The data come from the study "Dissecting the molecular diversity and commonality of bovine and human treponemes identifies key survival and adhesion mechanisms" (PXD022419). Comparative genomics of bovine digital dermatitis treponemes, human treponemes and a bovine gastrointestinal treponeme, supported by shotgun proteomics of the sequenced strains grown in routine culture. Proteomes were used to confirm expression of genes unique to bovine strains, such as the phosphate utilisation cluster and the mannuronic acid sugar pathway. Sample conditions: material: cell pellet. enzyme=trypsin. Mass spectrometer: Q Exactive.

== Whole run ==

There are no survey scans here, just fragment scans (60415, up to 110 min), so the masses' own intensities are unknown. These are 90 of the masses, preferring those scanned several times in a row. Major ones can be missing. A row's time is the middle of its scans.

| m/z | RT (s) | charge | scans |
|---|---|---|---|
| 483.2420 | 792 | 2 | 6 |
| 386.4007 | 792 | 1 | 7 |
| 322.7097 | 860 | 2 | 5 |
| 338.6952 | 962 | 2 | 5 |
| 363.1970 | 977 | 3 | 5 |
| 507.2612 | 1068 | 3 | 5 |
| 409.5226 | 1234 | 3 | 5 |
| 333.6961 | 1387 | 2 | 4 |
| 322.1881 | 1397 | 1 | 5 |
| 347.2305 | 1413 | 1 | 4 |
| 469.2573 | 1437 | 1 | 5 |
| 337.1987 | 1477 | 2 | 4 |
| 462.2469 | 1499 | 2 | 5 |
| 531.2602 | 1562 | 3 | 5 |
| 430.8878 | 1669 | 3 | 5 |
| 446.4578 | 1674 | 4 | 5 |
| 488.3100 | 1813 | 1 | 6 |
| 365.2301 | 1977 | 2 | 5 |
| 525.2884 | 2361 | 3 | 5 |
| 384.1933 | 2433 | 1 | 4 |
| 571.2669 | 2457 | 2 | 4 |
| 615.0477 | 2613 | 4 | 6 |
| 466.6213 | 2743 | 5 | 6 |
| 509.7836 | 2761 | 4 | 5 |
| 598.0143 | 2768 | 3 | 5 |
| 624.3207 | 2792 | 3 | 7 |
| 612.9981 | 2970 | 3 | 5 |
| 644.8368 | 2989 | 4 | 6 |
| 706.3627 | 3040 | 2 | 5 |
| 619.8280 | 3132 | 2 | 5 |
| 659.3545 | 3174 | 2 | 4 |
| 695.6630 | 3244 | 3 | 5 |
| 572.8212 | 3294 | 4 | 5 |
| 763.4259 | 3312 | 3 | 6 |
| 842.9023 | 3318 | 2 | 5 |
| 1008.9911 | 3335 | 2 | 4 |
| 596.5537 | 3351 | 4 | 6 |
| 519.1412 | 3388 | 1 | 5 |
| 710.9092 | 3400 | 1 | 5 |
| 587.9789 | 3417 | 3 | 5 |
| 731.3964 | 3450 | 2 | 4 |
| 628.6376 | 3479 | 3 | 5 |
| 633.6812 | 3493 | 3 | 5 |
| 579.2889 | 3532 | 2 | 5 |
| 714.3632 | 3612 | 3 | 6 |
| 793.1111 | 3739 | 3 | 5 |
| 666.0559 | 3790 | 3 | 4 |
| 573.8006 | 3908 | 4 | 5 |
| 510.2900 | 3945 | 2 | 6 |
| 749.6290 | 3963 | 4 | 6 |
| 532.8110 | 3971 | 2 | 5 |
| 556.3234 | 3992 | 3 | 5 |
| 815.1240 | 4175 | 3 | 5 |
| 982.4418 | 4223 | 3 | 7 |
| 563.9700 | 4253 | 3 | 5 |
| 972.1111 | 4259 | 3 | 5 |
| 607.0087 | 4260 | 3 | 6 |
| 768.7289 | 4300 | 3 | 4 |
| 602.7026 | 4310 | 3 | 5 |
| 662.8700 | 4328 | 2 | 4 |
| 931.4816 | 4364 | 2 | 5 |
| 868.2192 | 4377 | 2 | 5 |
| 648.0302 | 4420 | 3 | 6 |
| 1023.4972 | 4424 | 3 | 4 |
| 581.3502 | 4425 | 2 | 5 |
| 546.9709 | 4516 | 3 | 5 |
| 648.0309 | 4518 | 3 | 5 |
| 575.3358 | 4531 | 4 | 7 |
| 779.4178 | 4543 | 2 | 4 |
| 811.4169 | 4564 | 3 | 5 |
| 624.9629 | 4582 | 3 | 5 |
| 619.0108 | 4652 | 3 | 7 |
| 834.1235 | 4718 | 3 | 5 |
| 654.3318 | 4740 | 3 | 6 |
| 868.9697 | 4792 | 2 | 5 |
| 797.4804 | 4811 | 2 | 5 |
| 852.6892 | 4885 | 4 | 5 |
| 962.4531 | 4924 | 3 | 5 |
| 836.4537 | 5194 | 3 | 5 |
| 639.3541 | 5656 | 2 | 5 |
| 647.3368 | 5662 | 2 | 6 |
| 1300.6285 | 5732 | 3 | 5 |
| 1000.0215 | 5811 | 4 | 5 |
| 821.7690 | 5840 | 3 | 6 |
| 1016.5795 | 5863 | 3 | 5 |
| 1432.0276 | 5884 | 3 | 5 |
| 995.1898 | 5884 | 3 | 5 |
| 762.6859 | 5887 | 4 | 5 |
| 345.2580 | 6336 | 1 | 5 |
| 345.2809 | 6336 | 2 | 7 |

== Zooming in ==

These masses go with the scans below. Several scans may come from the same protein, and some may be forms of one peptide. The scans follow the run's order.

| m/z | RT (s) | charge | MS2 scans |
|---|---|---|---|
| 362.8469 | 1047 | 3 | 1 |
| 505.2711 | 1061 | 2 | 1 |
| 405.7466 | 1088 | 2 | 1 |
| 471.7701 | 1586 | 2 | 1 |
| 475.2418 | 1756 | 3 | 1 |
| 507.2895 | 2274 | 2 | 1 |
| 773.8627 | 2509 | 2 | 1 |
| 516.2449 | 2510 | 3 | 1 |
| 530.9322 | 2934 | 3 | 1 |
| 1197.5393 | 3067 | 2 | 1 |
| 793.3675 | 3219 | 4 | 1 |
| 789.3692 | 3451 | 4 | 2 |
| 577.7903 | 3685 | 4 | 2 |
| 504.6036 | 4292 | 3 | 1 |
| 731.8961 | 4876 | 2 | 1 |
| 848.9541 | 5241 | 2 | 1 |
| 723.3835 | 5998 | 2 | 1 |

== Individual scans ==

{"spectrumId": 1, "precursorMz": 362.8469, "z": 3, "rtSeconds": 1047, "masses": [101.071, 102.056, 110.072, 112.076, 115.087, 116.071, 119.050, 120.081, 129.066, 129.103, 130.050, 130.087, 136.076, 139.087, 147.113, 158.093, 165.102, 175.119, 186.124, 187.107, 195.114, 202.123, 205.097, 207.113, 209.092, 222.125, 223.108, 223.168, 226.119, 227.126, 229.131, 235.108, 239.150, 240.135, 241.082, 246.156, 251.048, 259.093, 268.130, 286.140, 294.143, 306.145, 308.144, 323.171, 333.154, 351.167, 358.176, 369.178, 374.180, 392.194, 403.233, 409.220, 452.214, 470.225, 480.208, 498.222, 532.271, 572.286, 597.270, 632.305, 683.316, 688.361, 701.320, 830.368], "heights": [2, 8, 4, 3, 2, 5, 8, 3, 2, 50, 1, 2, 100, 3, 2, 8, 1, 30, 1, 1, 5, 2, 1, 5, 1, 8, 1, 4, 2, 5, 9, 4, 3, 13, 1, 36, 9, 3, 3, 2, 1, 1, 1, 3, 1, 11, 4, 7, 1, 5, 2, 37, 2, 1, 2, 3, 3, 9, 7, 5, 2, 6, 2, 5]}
Hits: {"QKEEYYAR": 0.99}
Annotated peaks: 101.071 a1, 102.056 immonium E, 120.081 b2-H2O 2+, 136.076 immonium Y, 158.093 y1-NH3, 175.119 y1, 207.113 internal-YA-CO, 229.131 y2-NH3, 235.108 internal-YA, 239.150 b2-H2O, 240.135 b2-NH3, 241.082 internal-EE-H2O, 246.156 y2, 259.093 internal-EE, 351.167 y5 2+, 369.178 b3-NH3, 392.194 y3-NH3, 409.220 y3, 498.222 b4-NH3, 572.286 y4, 683.316 y5-H2O, 701.320 y5, 830.368 y6

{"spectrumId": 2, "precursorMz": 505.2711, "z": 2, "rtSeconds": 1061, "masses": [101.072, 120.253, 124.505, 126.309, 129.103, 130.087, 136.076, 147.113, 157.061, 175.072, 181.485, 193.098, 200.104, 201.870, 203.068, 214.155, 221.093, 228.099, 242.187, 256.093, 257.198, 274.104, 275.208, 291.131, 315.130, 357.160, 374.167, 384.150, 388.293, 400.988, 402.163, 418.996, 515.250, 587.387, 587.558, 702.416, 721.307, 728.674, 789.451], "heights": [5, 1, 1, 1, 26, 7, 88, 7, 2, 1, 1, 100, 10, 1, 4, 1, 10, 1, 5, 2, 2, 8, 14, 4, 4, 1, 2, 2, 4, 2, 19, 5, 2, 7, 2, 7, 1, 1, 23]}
Hits: {"GYSDAQIKK": 0.99}
Annotated peaks: 101.072 immonium Q, 129.103 y1-H2O, 130.087 y1-NH3, 136.076 immonium Y, 147.113 y1, 175.072 internal-SD-CO, 193.098 a2, 200.104 internal-AQ, 203.068 internal-SD, 221.093 b2, 242.187 internal-IK, 256.093 internal-SDA-H2O, 257.198 y2-H2O, 274.104 internal-SDA, 275.208 y2, 315.130 internal-DAQ, 388.293 y3, 402.163 internal-SDAQ, 587.387 y5, 702.416 y6, 789.451 y7

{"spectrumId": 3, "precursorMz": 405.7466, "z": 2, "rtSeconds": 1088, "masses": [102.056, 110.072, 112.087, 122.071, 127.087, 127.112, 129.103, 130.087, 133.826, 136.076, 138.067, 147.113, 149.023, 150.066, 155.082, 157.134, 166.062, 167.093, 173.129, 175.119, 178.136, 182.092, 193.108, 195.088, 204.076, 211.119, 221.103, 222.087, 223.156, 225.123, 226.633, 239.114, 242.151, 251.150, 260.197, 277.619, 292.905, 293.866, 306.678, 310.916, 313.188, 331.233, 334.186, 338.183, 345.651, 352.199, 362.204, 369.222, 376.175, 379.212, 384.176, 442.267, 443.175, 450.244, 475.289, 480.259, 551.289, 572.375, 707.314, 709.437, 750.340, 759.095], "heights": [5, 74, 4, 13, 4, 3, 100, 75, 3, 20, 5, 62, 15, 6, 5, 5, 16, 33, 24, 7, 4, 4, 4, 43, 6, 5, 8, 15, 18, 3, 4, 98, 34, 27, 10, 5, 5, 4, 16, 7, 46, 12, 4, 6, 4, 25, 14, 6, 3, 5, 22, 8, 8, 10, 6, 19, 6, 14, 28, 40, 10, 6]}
Hits: {"THIQALK": 0.99}
Annotated peaks: 110.072 immonium H, 129.103 y1-H2O, 130.087 y1-NH3, 147.113 y1, 211.119 a2, 221.103 b2-H2O, 223.156 internal-HI-CO, 239.114 b2, 242.151 internal-IQ, 251.150 internal-HI, 260.197 y2, 313.188 internal-IQA, 331.233 y3, 334.186 b3-H2O, 352.199 b3, 379.212 internal-HIQ, 442.267 y4-NH3, 450.244 internal-HIQA, 480.259 b4, 551.289 b5, 572.375 y5, 709.437 y6

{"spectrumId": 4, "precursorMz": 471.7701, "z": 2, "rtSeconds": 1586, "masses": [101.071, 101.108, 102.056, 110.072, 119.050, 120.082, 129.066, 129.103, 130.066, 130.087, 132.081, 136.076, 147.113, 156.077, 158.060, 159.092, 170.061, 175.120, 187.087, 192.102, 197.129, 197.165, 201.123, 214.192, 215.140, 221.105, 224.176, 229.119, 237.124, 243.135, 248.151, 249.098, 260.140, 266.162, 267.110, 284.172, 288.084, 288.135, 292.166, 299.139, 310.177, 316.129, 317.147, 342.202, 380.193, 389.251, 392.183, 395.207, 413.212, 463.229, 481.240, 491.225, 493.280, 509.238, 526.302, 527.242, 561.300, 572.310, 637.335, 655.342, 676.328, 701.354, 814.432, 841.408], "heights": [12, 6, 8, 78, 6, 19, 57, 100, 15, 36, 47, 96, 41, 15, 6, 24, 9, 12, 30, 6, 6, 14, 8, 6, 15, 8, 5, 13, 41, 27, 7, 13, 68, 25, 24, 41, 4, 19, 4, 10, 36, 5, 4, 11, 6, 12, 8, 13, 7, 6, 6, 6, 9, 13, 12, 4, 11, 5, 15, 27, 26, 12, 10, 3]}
Hits: {"KIEVYYK": 0.99}
Annotated peaks: 101.108 a1, 102.056 immonium E, 129.103 y1-H2O, 130.087 y1-NH3, 136.076 immonium Y, 147.113 y1, 214.192 a2, 224.176 b2-H2O, 292.166 y2-H2O, 310.177 y2, 342.202 internal-IEV, 392.183 internal-EVY, 572.310 y4, 701.354 y5, 814.432 y6

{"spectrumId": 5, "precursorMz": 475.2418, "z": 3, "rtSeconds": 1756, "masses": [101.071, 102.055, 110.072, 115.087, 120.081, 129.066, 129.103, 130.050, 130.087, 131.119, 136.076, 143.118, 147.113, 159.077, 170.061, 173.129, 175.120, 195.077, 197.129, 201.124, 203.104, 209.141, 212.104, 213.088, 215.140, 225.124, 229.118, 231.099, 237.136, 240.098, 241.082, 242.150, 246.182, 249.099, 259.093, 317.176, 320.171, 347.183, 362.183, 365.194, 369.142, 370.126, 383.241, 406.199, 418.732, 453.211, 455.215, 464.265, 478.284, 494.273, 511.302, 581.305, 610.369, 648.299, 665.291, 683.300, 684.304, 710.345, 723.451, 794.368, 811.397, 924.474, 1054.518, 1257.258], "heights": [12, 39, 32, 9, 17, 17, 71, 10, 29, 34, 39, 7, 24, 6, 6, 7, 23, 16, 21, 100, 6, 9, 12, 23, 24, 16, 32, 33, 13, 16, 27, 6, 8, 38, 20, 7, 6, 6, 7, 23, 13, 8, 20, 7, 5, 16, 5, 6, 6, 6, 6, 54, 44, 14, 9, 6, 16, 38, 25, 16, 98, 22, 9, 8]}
Hits: {"IQEEITEYRDK": 0.99}
Annotated peaks: 101.071 immonium Q, 102.055 immonium E, 129.103 y1-H2O, 130.087 y1-NH3, 136.076 immonium Y, 147.113 y1, 225.124 b2-NH3, 242.150 b2, 406.199 y6 2+, 581.305 y4, 710.345 y5, 794.368 y6-NH3, 811.397 y6, 924.474 y7

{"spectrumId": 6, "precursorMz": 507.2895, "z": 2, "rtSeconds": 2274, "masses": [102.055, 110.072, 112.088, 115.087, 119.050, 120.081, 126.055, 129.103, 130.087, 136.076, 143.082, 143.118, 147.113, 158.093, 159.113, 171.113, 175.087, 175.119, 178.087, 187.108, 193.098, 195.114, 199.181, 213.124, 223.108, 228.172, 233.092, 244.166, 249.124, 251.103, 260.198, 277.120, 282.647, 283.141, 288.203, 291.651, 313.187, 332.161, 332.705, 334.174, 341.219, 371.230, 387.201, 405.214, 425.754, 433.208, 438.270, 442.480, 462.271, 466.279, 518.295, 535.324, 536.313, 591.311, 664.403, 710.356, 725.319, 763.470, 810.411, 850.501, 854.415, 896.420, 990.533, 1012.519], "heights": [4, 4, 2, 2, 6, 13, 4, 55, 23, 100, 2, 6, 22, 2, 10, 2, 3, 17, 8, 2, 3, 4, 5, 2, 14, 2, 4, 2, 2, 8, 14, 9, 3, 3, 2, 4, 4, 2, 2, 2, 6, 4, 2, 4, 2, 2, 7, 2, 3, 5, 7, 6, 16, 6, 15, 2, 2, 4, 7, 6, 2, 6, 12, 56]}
Hits: {"YSVKFEIK": 0.99}
Annotated peaks: 102.055 immonium E, 120.081 immonium F, 129.103 y1-H2O, 130.087 y1-NH3, 136.076 immonium Y, 147.113 y1, 159.113 internal-SV-CO, 187.108 internal-SV, 223.108 a2, 228.172 internal-VK, 233.092 b2-H2O, 249.124 internal-FE-CO, 251.103 b2, 260.198 y2, 277.120 internal-FE, 332.161 b3-H2O, 332.705 y5 2+, 371.230 y3-H2O, 387.201 internal-KFE-H2O, 405.214 internal-KFE, 425.754 y7 2+, 462.271 internal-SVKF, 518.295 y4-H2O, 536.313 y4, 664.403 y5, 763.470 y6, 850.501 y7

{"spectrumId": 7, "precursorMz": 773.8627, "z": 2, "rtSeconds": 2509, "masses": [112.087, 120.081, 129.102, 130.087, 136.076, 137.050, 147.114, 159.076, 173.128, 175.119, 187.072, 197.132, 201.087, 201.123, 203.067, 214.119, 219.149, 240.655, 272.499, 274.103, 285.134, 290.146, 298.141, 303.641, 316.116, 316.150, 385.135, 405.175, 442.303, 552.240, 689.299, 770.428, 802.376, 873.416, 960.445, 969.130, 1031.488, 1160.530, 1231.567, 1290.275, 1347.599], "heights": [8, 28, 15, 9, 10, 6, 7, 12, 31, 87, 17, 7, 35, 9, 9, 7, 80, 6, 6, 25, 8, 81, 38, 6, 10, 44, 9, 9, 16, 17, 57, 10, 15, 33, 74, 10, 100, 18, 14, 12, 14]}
Hits: {"LSDAEASALHFDDR": 0.99}
Annotated peaks: 112.087 immonium R-NH3, 120.081 immonium F, 159.076 internal-AS, 173.128 a2, 175.119 y1, 187.072 internal-DA, 201.087 internal-AE, 201.123 b2, 203.067 internal-SD, 274.103 internal-SDA, 285.134 internal-HF, 290.146 y2, 298.141 b3-H2O, 316.116 internal-DAE, 316.150 b3, 405.175 y3, 552.240 y4, 689.299 y5, 802.376 y6, 873.416 y7, 960.445 y8, 1031.488 y9, 1160.530 y10, 1231.567 y11

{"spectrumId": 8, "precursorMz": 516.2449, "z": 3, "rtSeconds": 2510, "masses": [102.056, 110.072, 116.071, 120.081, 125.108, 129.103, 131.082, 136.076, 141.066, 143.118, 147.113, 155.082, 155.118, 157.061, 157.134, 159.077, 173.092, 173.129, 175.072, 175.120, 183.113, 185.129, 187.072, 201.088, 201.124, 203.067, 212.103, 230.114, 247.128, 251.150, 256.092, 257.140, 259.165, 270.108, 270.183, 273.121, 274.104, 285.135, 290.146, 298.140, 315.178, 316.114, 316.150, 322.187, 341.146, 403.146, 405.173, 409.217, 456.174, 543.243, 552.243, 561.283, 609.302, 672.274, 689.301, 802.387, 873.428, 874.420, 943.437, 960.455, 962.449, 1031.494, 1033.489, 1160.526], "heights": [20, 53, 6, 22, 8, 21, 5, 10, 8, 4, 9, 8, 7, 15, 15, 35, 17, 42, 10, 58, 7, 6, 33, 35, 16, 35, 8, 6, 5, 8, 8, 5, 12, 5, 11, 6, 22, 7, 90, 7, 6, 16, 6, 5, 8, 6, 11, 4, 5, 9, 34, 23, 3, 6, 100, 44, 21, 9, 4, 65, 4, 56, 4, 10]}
The same neutral mass as scan 7, in a different charge state and at about the same time. Shared peaks include that scan's y3, y4, y5, y6, y7, y8, y9 and y10.
Hits: {"LSDAEASALHFDDR": 0.99}
Annotated peaks: 102.056 immonium E, 110.072 immonium H, 120.081 immonium F, 131.082 internal-AS-CO, 141.066 internal-AS-H2O, 157.134 internal-AL-CO, 159.077 internal-AS, 173.092 internal-AE-CO, 173.129 a2, 175.072 internal-SD-CO, 175.120 y1, 183.113 b2-H2O, 185.129 internal-AL, 187.072 internal-DA, 201.088 internal-AE, 201.124 b2, 203.067 internal-SD, 212.103 internal-ASA-H2O, 230.114 internal-ASA, 251.150 internal-LH, 256.092 internal-SDA-H2O, 257.140 internal-HF-CO, 273.121 y2-NH3, 274.104 internal-SDA, 285.135 internal-HF, 290.146 y2, 298.140 b3-H2O, 316.114 internal-DAE, 316.150 b3, 322.187 internal-ALH, 403.146 internal-SDAE, 405.173 y3, 552.243 y4, 672.274 y5-NH3, 689.301 y5, 802.387 y6, 873.428 y7, 943.437 y8-NH3, 960.455 y8, 1031.494 y9, 1160.526 y10

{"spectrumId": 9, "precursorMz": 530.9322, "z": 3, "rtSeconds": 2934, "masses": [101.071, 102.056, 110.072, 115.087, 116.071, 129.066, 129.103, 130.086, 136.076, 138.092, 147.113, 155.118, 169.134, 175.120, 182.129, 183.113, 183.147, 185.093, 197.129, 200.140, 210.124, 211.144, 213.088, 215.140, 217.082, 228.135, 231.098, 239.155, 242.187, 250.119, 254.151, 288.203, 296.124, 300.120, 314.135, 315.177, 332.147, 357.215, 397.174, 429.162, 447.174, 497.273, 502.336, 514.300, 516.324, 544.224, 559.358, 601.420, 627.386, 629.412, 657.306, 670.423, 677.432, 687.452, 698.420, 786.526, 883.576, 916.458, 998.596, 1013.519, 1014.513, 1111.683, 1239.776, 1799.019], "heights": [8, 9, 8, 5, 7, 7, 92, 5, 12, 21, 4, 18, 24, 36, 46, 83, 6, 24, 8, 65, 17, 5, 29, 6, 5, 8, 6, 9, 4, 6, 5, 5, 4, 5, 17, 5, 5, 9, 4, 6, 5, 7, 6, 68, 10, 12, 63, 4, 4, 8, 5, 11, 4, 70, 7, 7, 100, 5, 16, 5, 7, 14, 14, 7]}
Hits: {"NYTQDAEAAIPLER": 0.90}
Annotated peaks: 101.071 immonium Q, 102.056 immonium E, 136.076 immonium Y, 175.120 y1, 250.119 a2, 497.273 y4-NH3, 514.300 y4, 627.386 y5, 698.420 y6
Probable co-eluting peptide: QVPDTTEIKLDPVKGTLIR/4 at m/z 531.56, with 228.135 b2, 288.203 y2, 502.336 y4, 559.358 y5, 687.452 y6, 883.576 y8, 998.596 y9, 1111.683 y10, 1239.776 y11, 1799.019 y16

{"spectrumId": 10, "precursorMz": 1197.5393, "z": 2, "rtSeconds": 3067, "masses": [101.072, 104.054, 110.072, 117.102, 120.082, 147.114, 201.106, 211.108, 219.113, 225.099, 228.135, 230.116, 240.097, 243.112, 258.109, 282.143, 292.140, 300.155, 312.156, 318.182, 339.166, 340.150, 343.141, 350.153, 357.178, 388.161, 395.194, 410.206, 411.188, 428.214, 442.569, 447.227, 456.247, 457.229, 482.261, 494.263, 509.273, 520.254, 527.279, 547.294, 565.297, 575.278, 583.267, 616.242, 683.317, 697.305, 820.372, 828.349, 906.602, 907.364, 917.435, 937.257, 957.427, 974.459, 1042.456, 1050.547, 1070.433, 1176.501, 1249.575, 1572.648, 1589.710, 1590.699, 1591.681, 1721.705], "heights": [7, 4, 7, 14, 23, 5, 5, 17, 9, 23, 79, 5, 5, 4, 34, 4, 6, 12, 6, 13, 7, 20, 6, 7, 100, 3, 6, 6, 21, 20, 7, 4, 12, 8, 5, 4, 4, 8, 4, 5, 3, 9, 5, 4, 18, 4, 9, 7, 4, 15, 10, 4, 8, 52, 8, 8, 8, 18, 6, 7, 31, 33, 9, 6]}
Hits: {"VQEVAFMPMNASDGPHYGANMK": 0.99}
Annotated peaks: 101.072 immonium Q, 104.054 immonium M, 110.072 immonium H, 120.082 immonium F, 147.114 y1, 211.108 b2-NH3, 219.113 internal-AF, 228.135 b2, 230.116 internal-QE-CO, 240.097 internal-QE-H2O, 243.112 internal-GAN, 258.109 internal-QE, 282.143 internal-EVA-H2O, 292.140 internal-GPH, 300.155 internal-EVA, 318.182 internal-VAF, 339.166 b3-H2O, 340.150 b3-NH3, 350.153 internal-AFM, 357.178 b3, 428.214 internal-QEVA, 447.227 internal-EVAF, 456.247 b4, 509.273 b5-H2O, 520.254 y5, 527.279 b5, 616.242 internal-PMNASD, 683.317 y6, 820.372 y7, 917.435 y8, 957.427 y9-NH3, 974.459 y9, 1176.501 y11, 1572.648 y15-NH3, 1589.710 y15

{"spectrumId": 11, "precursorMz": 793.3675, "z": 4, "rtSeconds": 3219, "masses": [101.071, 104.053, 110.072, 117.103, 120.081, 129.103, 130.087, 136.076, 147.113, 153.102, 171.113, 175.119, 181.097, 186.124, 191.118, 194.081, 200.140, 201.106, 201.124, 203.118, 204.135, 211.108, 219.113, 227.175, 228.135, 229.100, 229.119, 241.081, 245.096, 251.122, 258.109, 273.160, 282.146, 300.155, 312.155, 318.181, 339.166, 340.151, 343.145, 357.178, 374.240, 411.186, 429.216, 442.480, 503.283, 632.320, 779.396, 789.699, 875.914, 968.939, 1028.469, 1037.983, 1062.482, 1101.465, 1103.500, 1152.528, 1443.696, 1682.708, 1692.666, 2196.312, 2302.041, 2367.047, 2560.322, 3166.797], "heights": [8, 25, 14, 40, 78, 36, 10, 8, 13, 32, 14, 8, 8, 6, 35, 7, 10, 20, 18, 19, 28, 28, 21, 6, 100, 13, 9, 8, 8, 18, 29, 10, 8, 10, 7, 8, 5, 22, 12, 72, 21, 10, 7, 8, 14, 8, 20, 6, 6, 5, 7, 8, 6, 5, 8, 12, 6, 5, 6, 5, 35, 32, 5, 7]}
Hits: {"VQEVAFM(ox)PMNASDGPHYGANMKFEEGLGK": 0.45, "VQEVAFMPM(ox)NASDGPHYGANMKFEEGLGK": 0.40, "VQEVAFMPMNASDGPHYGANM(ox)KFEEGLGK": 0.10}
The peaks do not settle the modification site.
Annotated peaks (best match): 101.071 immonium Q, 104.053 immonium M, 110.072 immonium H, 120.081 immonium F, 129.103 y1-H2O, 130.087 y1-NH3, 136.076 immonium Y, 147.113 y1, 171.113 internal-VA, 186.124 y2-H2O, 191.118 internal-AF-CO, 200.140 a2, 201.106 internal-PM-CO, 201.124 internal-EV-CO, 204.135 y2, 211.108 b2-NH3, 219.113 internal-AF, 228.135 b2, 229.100 internal-PM, 229.119 internal-EV, 245.096 internal-M(ox)P, 258.109 internal-QE, 282.146 internal-EVA-H2O, 300.155 internal-EVA, 318.181 internal-VAF, 339.166 b3-H2O, 340.151 b3-NH3, 343.145 internal-PMN, 357.178 b3, 374.240 y4, 503.283 y5, 632.320 y6, 779.396 y7, 1443.696 y13

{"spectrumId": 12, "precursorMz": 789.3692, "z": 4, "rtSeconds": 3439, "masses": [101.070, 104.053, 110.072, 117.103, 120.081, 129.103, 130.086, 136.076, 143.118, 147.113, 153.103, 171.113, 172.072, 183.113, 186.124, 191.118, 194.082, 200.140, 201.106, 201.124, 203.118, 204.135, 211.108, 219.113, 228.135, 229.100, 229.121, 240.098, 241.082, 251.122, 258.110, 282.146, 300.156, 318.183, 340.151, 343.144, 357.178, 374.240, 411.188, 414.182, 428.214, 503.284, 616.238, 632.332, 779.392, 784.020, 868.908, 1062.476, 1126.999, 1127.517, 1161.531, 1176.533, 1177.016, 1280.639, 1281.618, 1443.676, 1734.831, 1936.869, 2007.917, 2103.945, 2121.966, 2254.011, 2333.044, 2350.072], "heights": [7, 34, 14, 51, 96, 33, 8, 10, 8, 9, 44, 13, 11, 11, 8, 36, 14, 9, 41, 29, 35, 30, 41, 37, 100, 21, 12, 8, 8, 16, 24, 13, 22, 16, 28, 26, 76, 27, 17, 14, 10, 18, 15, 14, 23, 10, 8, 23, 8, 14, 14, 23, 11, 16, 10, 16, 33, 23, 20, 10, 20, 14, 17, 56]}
Against scan 10, this peptide measures about 760.38 Da heavier. The peaks in common include that scan's b2, b3 and y1. Shifted by that mass: scan 10's y5 to 1280.639 (y12 here), y6 to 1443.676 (y13 here), y9 to 1734.831 (y16 here), y11 to 1936.869 (y18 here), y15 to 2350.072 (y22 here).
Hits: {"VQEVAFMPMNASDGPHYGANMKFEEGLGK": 0.98}
Annotated peaks: 101.070 immonium Q, 104.053 immonium M, 110.072 immonium H, 120.081 immonium F, 129.103 y1-H2O, 130.086 y1-NH3, 136.076 immonium Y, 143.118 internal-VA-CO, 147.113 y1, 171.113 internal-VA, 186.124 y2-H2O, 191.118 internal-AF-CO, 200.140 a2, 201.106 internal-MP-CO, 204.135 y2, 211.108 b2-NH3, 219.113 internal-AF, 228.135 b2, 229.100 internal-MP, 240.098 internal-QE-H2O, 258.110 internal-QE, 282.146 internal-EVA-H2O, 300.156 internal-EVA, 318.183 internal-VAF, 340.151 b3-NH3, 343.144 internal-PMN, 357.178 b3, 374.240 y4, 414.182 internal-PMNA, 428.214 internal-QEVA, 503.284 y5, 616.238 internal-PMNASD, 632.332 y6, 779.392 y7, 784.020 y22 3+, 1126.999 y21 2+, 1280.639 y12, 1443.676 y13, 1734.831 y16, 1936.869 y18, 2007.917 y19, 2103.945 y20-H2O, 2121.966 y20, 2333.044 y22-NH3, 2350.072 y22

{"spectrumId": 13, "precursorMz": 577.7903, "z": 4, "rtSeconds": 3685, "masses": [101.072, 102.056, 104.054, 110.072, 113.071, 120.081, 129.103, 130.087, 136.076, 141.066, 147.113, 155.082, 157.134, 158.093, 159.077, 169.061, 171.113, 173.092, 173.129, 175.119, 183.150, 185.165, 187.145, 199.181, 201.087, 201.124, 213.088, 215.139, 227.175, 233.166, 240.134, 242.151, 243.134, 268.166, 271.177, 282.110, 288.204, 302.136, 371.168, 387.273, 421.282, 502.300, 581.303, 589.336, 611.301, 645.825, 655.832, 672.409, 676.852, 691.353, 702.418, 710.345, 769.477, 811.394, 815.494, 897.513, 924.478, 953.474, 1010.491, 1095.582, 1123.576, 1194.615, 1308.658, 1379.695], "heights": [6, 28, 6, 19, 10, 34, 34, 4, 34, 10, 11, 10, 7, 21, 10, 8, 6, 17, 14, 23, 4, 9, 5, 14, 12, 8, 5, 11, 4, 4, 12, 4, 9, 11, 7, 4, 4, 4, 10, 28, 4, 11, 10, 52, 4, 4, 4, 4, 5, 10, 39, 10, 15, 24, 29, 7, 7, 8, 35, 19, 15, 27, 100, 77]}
Compared with scan 5, this peptide measures about 884.43 Da heavier. Shared peaks include scan 5's y1, y4, y5, y6 and y7.
Hits: {"NAEAEIEKIQEEITEYRDK": 0.90}
Annotated peaks: 101.072 immonium Q, 102.056 immonium E, 129.103 y1-H2O, 130.087 y1-NH3, 136.076 immonium Y, 147.113 y1, 158.093 a2, 169.061 b2-NH3, 581.303 y4, 710.345 y5, 811.394 y6, 924.478 y7, 953.474 y15-NH3 2+
Probable co-eluting peptide: IGAQHHTAHGLANALLISDVIR/4 at m/z 577.58, with 171.113 b2, 175.119 y1, 242.151 b3, 288.204 y2, 387.273 y3, 502.300 y4, 702.418 y6, 815.494 y7, 1010.491 b10, 1123.576 b11, 1194.615 b12, 1308.658 b13, 1379.695 b14

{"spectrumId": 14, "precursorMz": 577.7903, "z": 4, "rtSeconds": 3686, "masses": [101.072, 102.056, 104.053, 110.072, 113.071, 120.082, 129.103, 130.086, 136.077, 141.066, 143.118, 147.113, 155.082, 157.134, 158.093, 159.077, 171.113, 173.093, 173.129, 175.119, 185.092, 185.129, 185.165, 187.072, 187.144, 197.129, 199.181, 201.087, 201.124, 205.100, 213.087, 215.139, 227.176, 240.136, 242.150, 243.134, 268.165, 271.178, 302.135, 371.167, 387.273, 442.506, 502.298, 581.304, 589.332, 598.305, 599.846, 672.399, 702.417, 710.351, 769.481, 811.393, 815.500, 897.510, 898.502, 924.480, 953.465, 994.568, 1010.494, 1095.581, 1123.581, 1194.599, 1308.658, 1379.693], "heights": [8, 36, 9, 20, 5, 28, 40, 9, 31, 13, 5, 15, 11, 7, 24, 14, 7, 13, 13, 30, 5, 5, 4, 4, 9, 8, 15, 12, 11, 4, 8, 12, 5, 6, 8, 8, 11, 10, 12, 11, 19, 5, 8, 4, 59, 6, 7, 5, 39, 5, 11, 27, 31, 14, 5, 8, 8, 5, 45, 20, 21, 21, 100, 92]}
Same precursor as scan 13 and at about the same time. Recurring here: scan 13's y1, y4, y5, y6 and y7.
Hits: {"NAEAEIEKIQEEITEYRDK": 0.90}
Annotated peaks: 101.072 immonium Q, 102.056 immonium E, 129.103 y1-H2O, 130.086 y1-NH3, 136.077 immonium Y, 147.113 y1, 158.093 a2, 581.304 y4, 710.351 y5, 811.393 y6, 924.480 y7
Probable co-eluting peptide: IGAQHHTAHGLANALLISDVIR/4 at m/z 577.58, with 171.113 b2, 175.119 y1, 242.150 b3, 387.273 y3, 502.298 y4, 589.332 y5, 702.417 y6, 815.500 y7, 953.465 b9, 1010.494 b10, 1123.581 b11, 1308.658 b13, 1379.693 b14

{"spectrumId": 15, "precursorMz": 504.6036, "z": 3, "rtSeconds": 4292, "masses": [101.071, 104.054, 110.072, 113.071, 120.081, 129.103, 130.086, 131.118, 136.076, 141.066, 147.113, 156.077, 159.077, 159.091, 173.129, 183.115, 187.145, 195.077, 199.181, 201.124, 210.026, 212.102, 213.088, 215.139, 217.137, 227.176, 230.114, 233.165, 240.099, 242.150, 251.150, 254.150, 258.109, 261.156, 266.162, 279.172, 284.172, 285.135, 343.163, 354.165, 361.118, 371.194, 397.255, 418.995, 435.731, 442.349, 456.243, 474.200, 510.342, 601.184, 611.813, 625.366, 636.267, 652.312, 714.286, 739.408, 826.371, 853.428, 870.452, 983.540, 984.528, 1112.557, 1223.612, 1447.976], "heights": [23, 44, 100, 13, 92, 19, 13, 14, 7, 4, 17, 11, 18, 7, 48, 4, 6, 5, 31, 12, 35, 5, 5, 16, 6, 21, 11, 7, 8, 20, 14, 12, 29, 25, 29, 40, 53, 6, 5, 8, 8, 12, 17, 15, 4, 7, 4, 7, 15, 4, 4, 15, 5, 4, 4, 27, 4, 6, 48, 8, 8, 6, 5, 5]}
Hits: {"ASIQEIMNDLLHK": 0.99}
Annotated peaks: 101.071 immonium Q, 104.054 immonium M, 110.072 immonium H, 129.103 y1-H2O, 130.086 y1-NH3, 141.066 b2-H2O, 147.113 y1, 159.077 b2, 254.150 b3-H2O, 266.162 y2-H2O, 284.172 y2, 343.163 internal-NDL, 361.118 internal-MND, 371.194 internal-IQE, 397.255 y3, 435.731 y7 2+, 456.243 internal-NDLL, 474.200 internal-IMND, 510.342 y4, 611.813 y10-H2O 2+, 625.366 y5, 739.408 y6, 853.428 y7-NH3, 870.452 y7, 983.540 y8, 1223.612 y10-NH3

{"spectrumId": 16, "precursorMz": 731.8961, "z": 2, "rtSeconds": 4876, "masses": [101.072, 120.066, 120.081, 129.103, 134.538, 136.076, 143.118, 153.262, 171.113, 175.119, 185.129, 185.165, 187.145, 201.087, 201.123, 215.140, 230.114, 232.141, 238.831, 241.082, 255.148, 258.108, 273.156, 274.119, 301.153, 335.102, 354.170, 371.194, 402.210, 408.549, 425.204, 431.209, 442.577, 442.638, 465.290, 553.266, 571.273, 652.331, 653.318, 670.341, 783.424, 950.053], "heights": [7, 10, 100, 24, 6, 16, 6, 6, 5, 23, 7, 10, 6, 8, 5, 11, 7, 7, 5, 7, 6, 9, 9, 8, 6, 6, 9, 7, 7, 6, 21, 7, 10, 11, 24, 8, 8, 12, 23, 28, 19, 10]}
Hits: {"QELAEVLFGSGVIT": 0.90}
Annotated peaks: 101.072 a1, 120.066 y1, 120.081 immonium F, 185.129 internal-LA, 201.087 internal-AE, 215.140 y2-H2O, 230.114 a2, 241.082 b2-NH3, 258.108 b2, 301.153 internal-GSGV, 354.170 b3-NH3, 371.194 b3, 425.204 b4-NH3, 553.266 b5-H2O, 571.273 b5, 652.331 b6-H2O, 653.318 b6-NH3, 670.341 b6, 783.424 b7

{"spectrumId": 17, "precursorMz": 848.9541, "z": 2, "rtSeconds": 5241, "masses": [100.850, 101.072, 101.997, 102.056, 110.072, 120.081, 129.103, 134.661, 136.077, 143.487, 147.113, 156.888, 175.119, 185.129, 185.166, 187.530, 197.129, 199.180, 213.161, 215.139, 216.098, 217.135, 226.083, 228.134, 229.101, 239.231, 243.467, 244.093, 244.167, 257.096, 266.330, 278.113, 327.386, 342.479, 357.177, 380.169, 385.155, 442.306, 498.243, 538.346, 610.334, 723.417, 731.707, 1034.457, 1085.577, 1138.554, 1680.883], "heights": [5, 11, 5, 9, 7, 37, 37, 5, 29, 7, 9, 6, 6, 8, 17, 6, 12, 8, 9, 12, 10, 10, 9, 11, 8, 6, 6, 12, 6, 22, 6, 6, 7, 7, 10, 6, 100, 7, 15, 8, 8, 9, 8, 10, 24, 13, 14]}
Hits: no reliable match

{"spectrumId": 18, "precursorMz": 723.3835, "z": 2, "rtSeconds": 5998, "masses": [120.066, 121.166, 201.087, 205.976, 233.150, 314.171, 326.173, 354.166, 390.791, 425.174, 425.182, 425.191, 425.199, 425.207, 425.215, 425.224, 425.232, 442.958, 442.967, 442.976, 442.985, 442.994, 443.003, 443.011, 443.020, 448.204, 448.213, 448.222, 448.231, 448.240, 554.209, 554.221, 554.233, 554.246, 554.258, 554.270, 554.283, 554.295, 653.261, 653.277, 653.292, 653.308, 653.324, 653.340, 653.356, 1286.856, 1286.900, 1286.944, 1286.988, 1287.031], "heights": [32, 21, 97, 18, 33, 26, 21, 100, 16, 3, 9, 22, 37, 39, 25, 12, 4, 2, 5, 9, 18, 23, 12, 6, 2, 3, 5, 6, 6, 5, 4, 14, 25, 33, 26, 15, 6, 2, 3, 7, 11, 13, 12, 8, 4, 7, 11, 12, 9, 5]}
Relative to scan 16, this peptide measures about 17.03 Da lighter. The peaks in common include that scan's y1. Moved by the same mass: scan 16's b3 to 354.166, b5 to 554.246, b6 to 653.308.
Hits: {"(pyro)-QELAEVLFGSGVIT": 0.90}
Annotated peaks: 120.066 y1, 233.150 y2, 314.171 internal-ELA, 326.173 a3, 354.166 b3, 425.207 b4, 554.246 b5, 653.308 b6

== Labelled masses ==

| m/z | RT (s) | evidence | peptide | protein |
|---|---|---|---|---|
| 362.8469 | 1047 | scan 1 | QKEEYYAR | ATPase (A0A0B7GVU4) |
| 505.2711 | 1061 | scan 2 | GYSDAQIKK | ATPase (A0A0B7GVU4) |
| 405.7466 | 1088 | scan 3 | THIQALK | ATPase (A0A0B7GVU4) |
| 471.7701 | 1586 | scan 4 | KIEVYYK | ATPase (A0A0B7GVU4) |
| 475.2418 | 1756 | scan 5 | IQEEITEYRDK | ATPase (A0A0B7GVU4) |
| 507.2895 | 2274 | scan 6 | YSVKFEIK | tpd |
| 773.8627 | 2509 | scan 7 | LSDAEASALHFDDR | ATPase (A0A0B7GVU4) |
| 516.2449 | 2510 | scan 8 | LSDAEASALHFDDR | ATPase (A0A0B7GVU4) |
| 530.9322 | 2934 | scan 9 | NYTQDAEAAIPLER | ATPase (A0A0B7GVU4) |
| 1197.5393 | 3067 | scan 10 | VQEVAFMPMNASDGPHYGANMK | tpd |
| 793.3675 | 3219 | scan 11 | VQEVAFM(ox)PMNASDGPHYGANMKFEEGLGK (site uncertain) | tpd |
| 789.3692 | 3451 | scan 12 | VQEVAFMPMNASDGPHYGANMKFEEGLGK | tpd |
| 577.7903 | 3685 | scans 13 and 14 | NAEAEIEKIQEEITEYRDK | ATPase (A0A0B7GVU4) |
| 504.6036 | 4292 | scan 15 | ASIQEIMNDLLHK | ATPase (A0A0B7GVU4) |
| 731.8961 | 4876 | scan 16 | QELAEVLFGSGVIT | ATPase (A0A0B7GVU4) |
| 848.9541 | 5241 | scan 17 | unknown | - |
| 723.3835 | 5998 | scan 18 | (pyro)-QELAEVLFGSGVIT | ATPase (A0A0B7GVU4) |

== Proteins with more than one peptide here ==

- Scans 1, 2, 3, 4, 5, 7, 8, 9, 13, 14, 15, 16 and 18: 10 peptides of ATPase (FUT82_06425, A0A0B7GVU4, Treponema phagedenis). These scans cover residues 28-46, 50-57, 61-74, 121-136, 145-151, 153-166, 180-192 and 195-208 of its 208 residues.
- Scans 6, 10, 11 and 12: 3 peptides of 34 kDa membrane antigen (tpd, A0A0B7H054, Treponema phagedenis). These scans cover residues 133-169 of its 208 residues.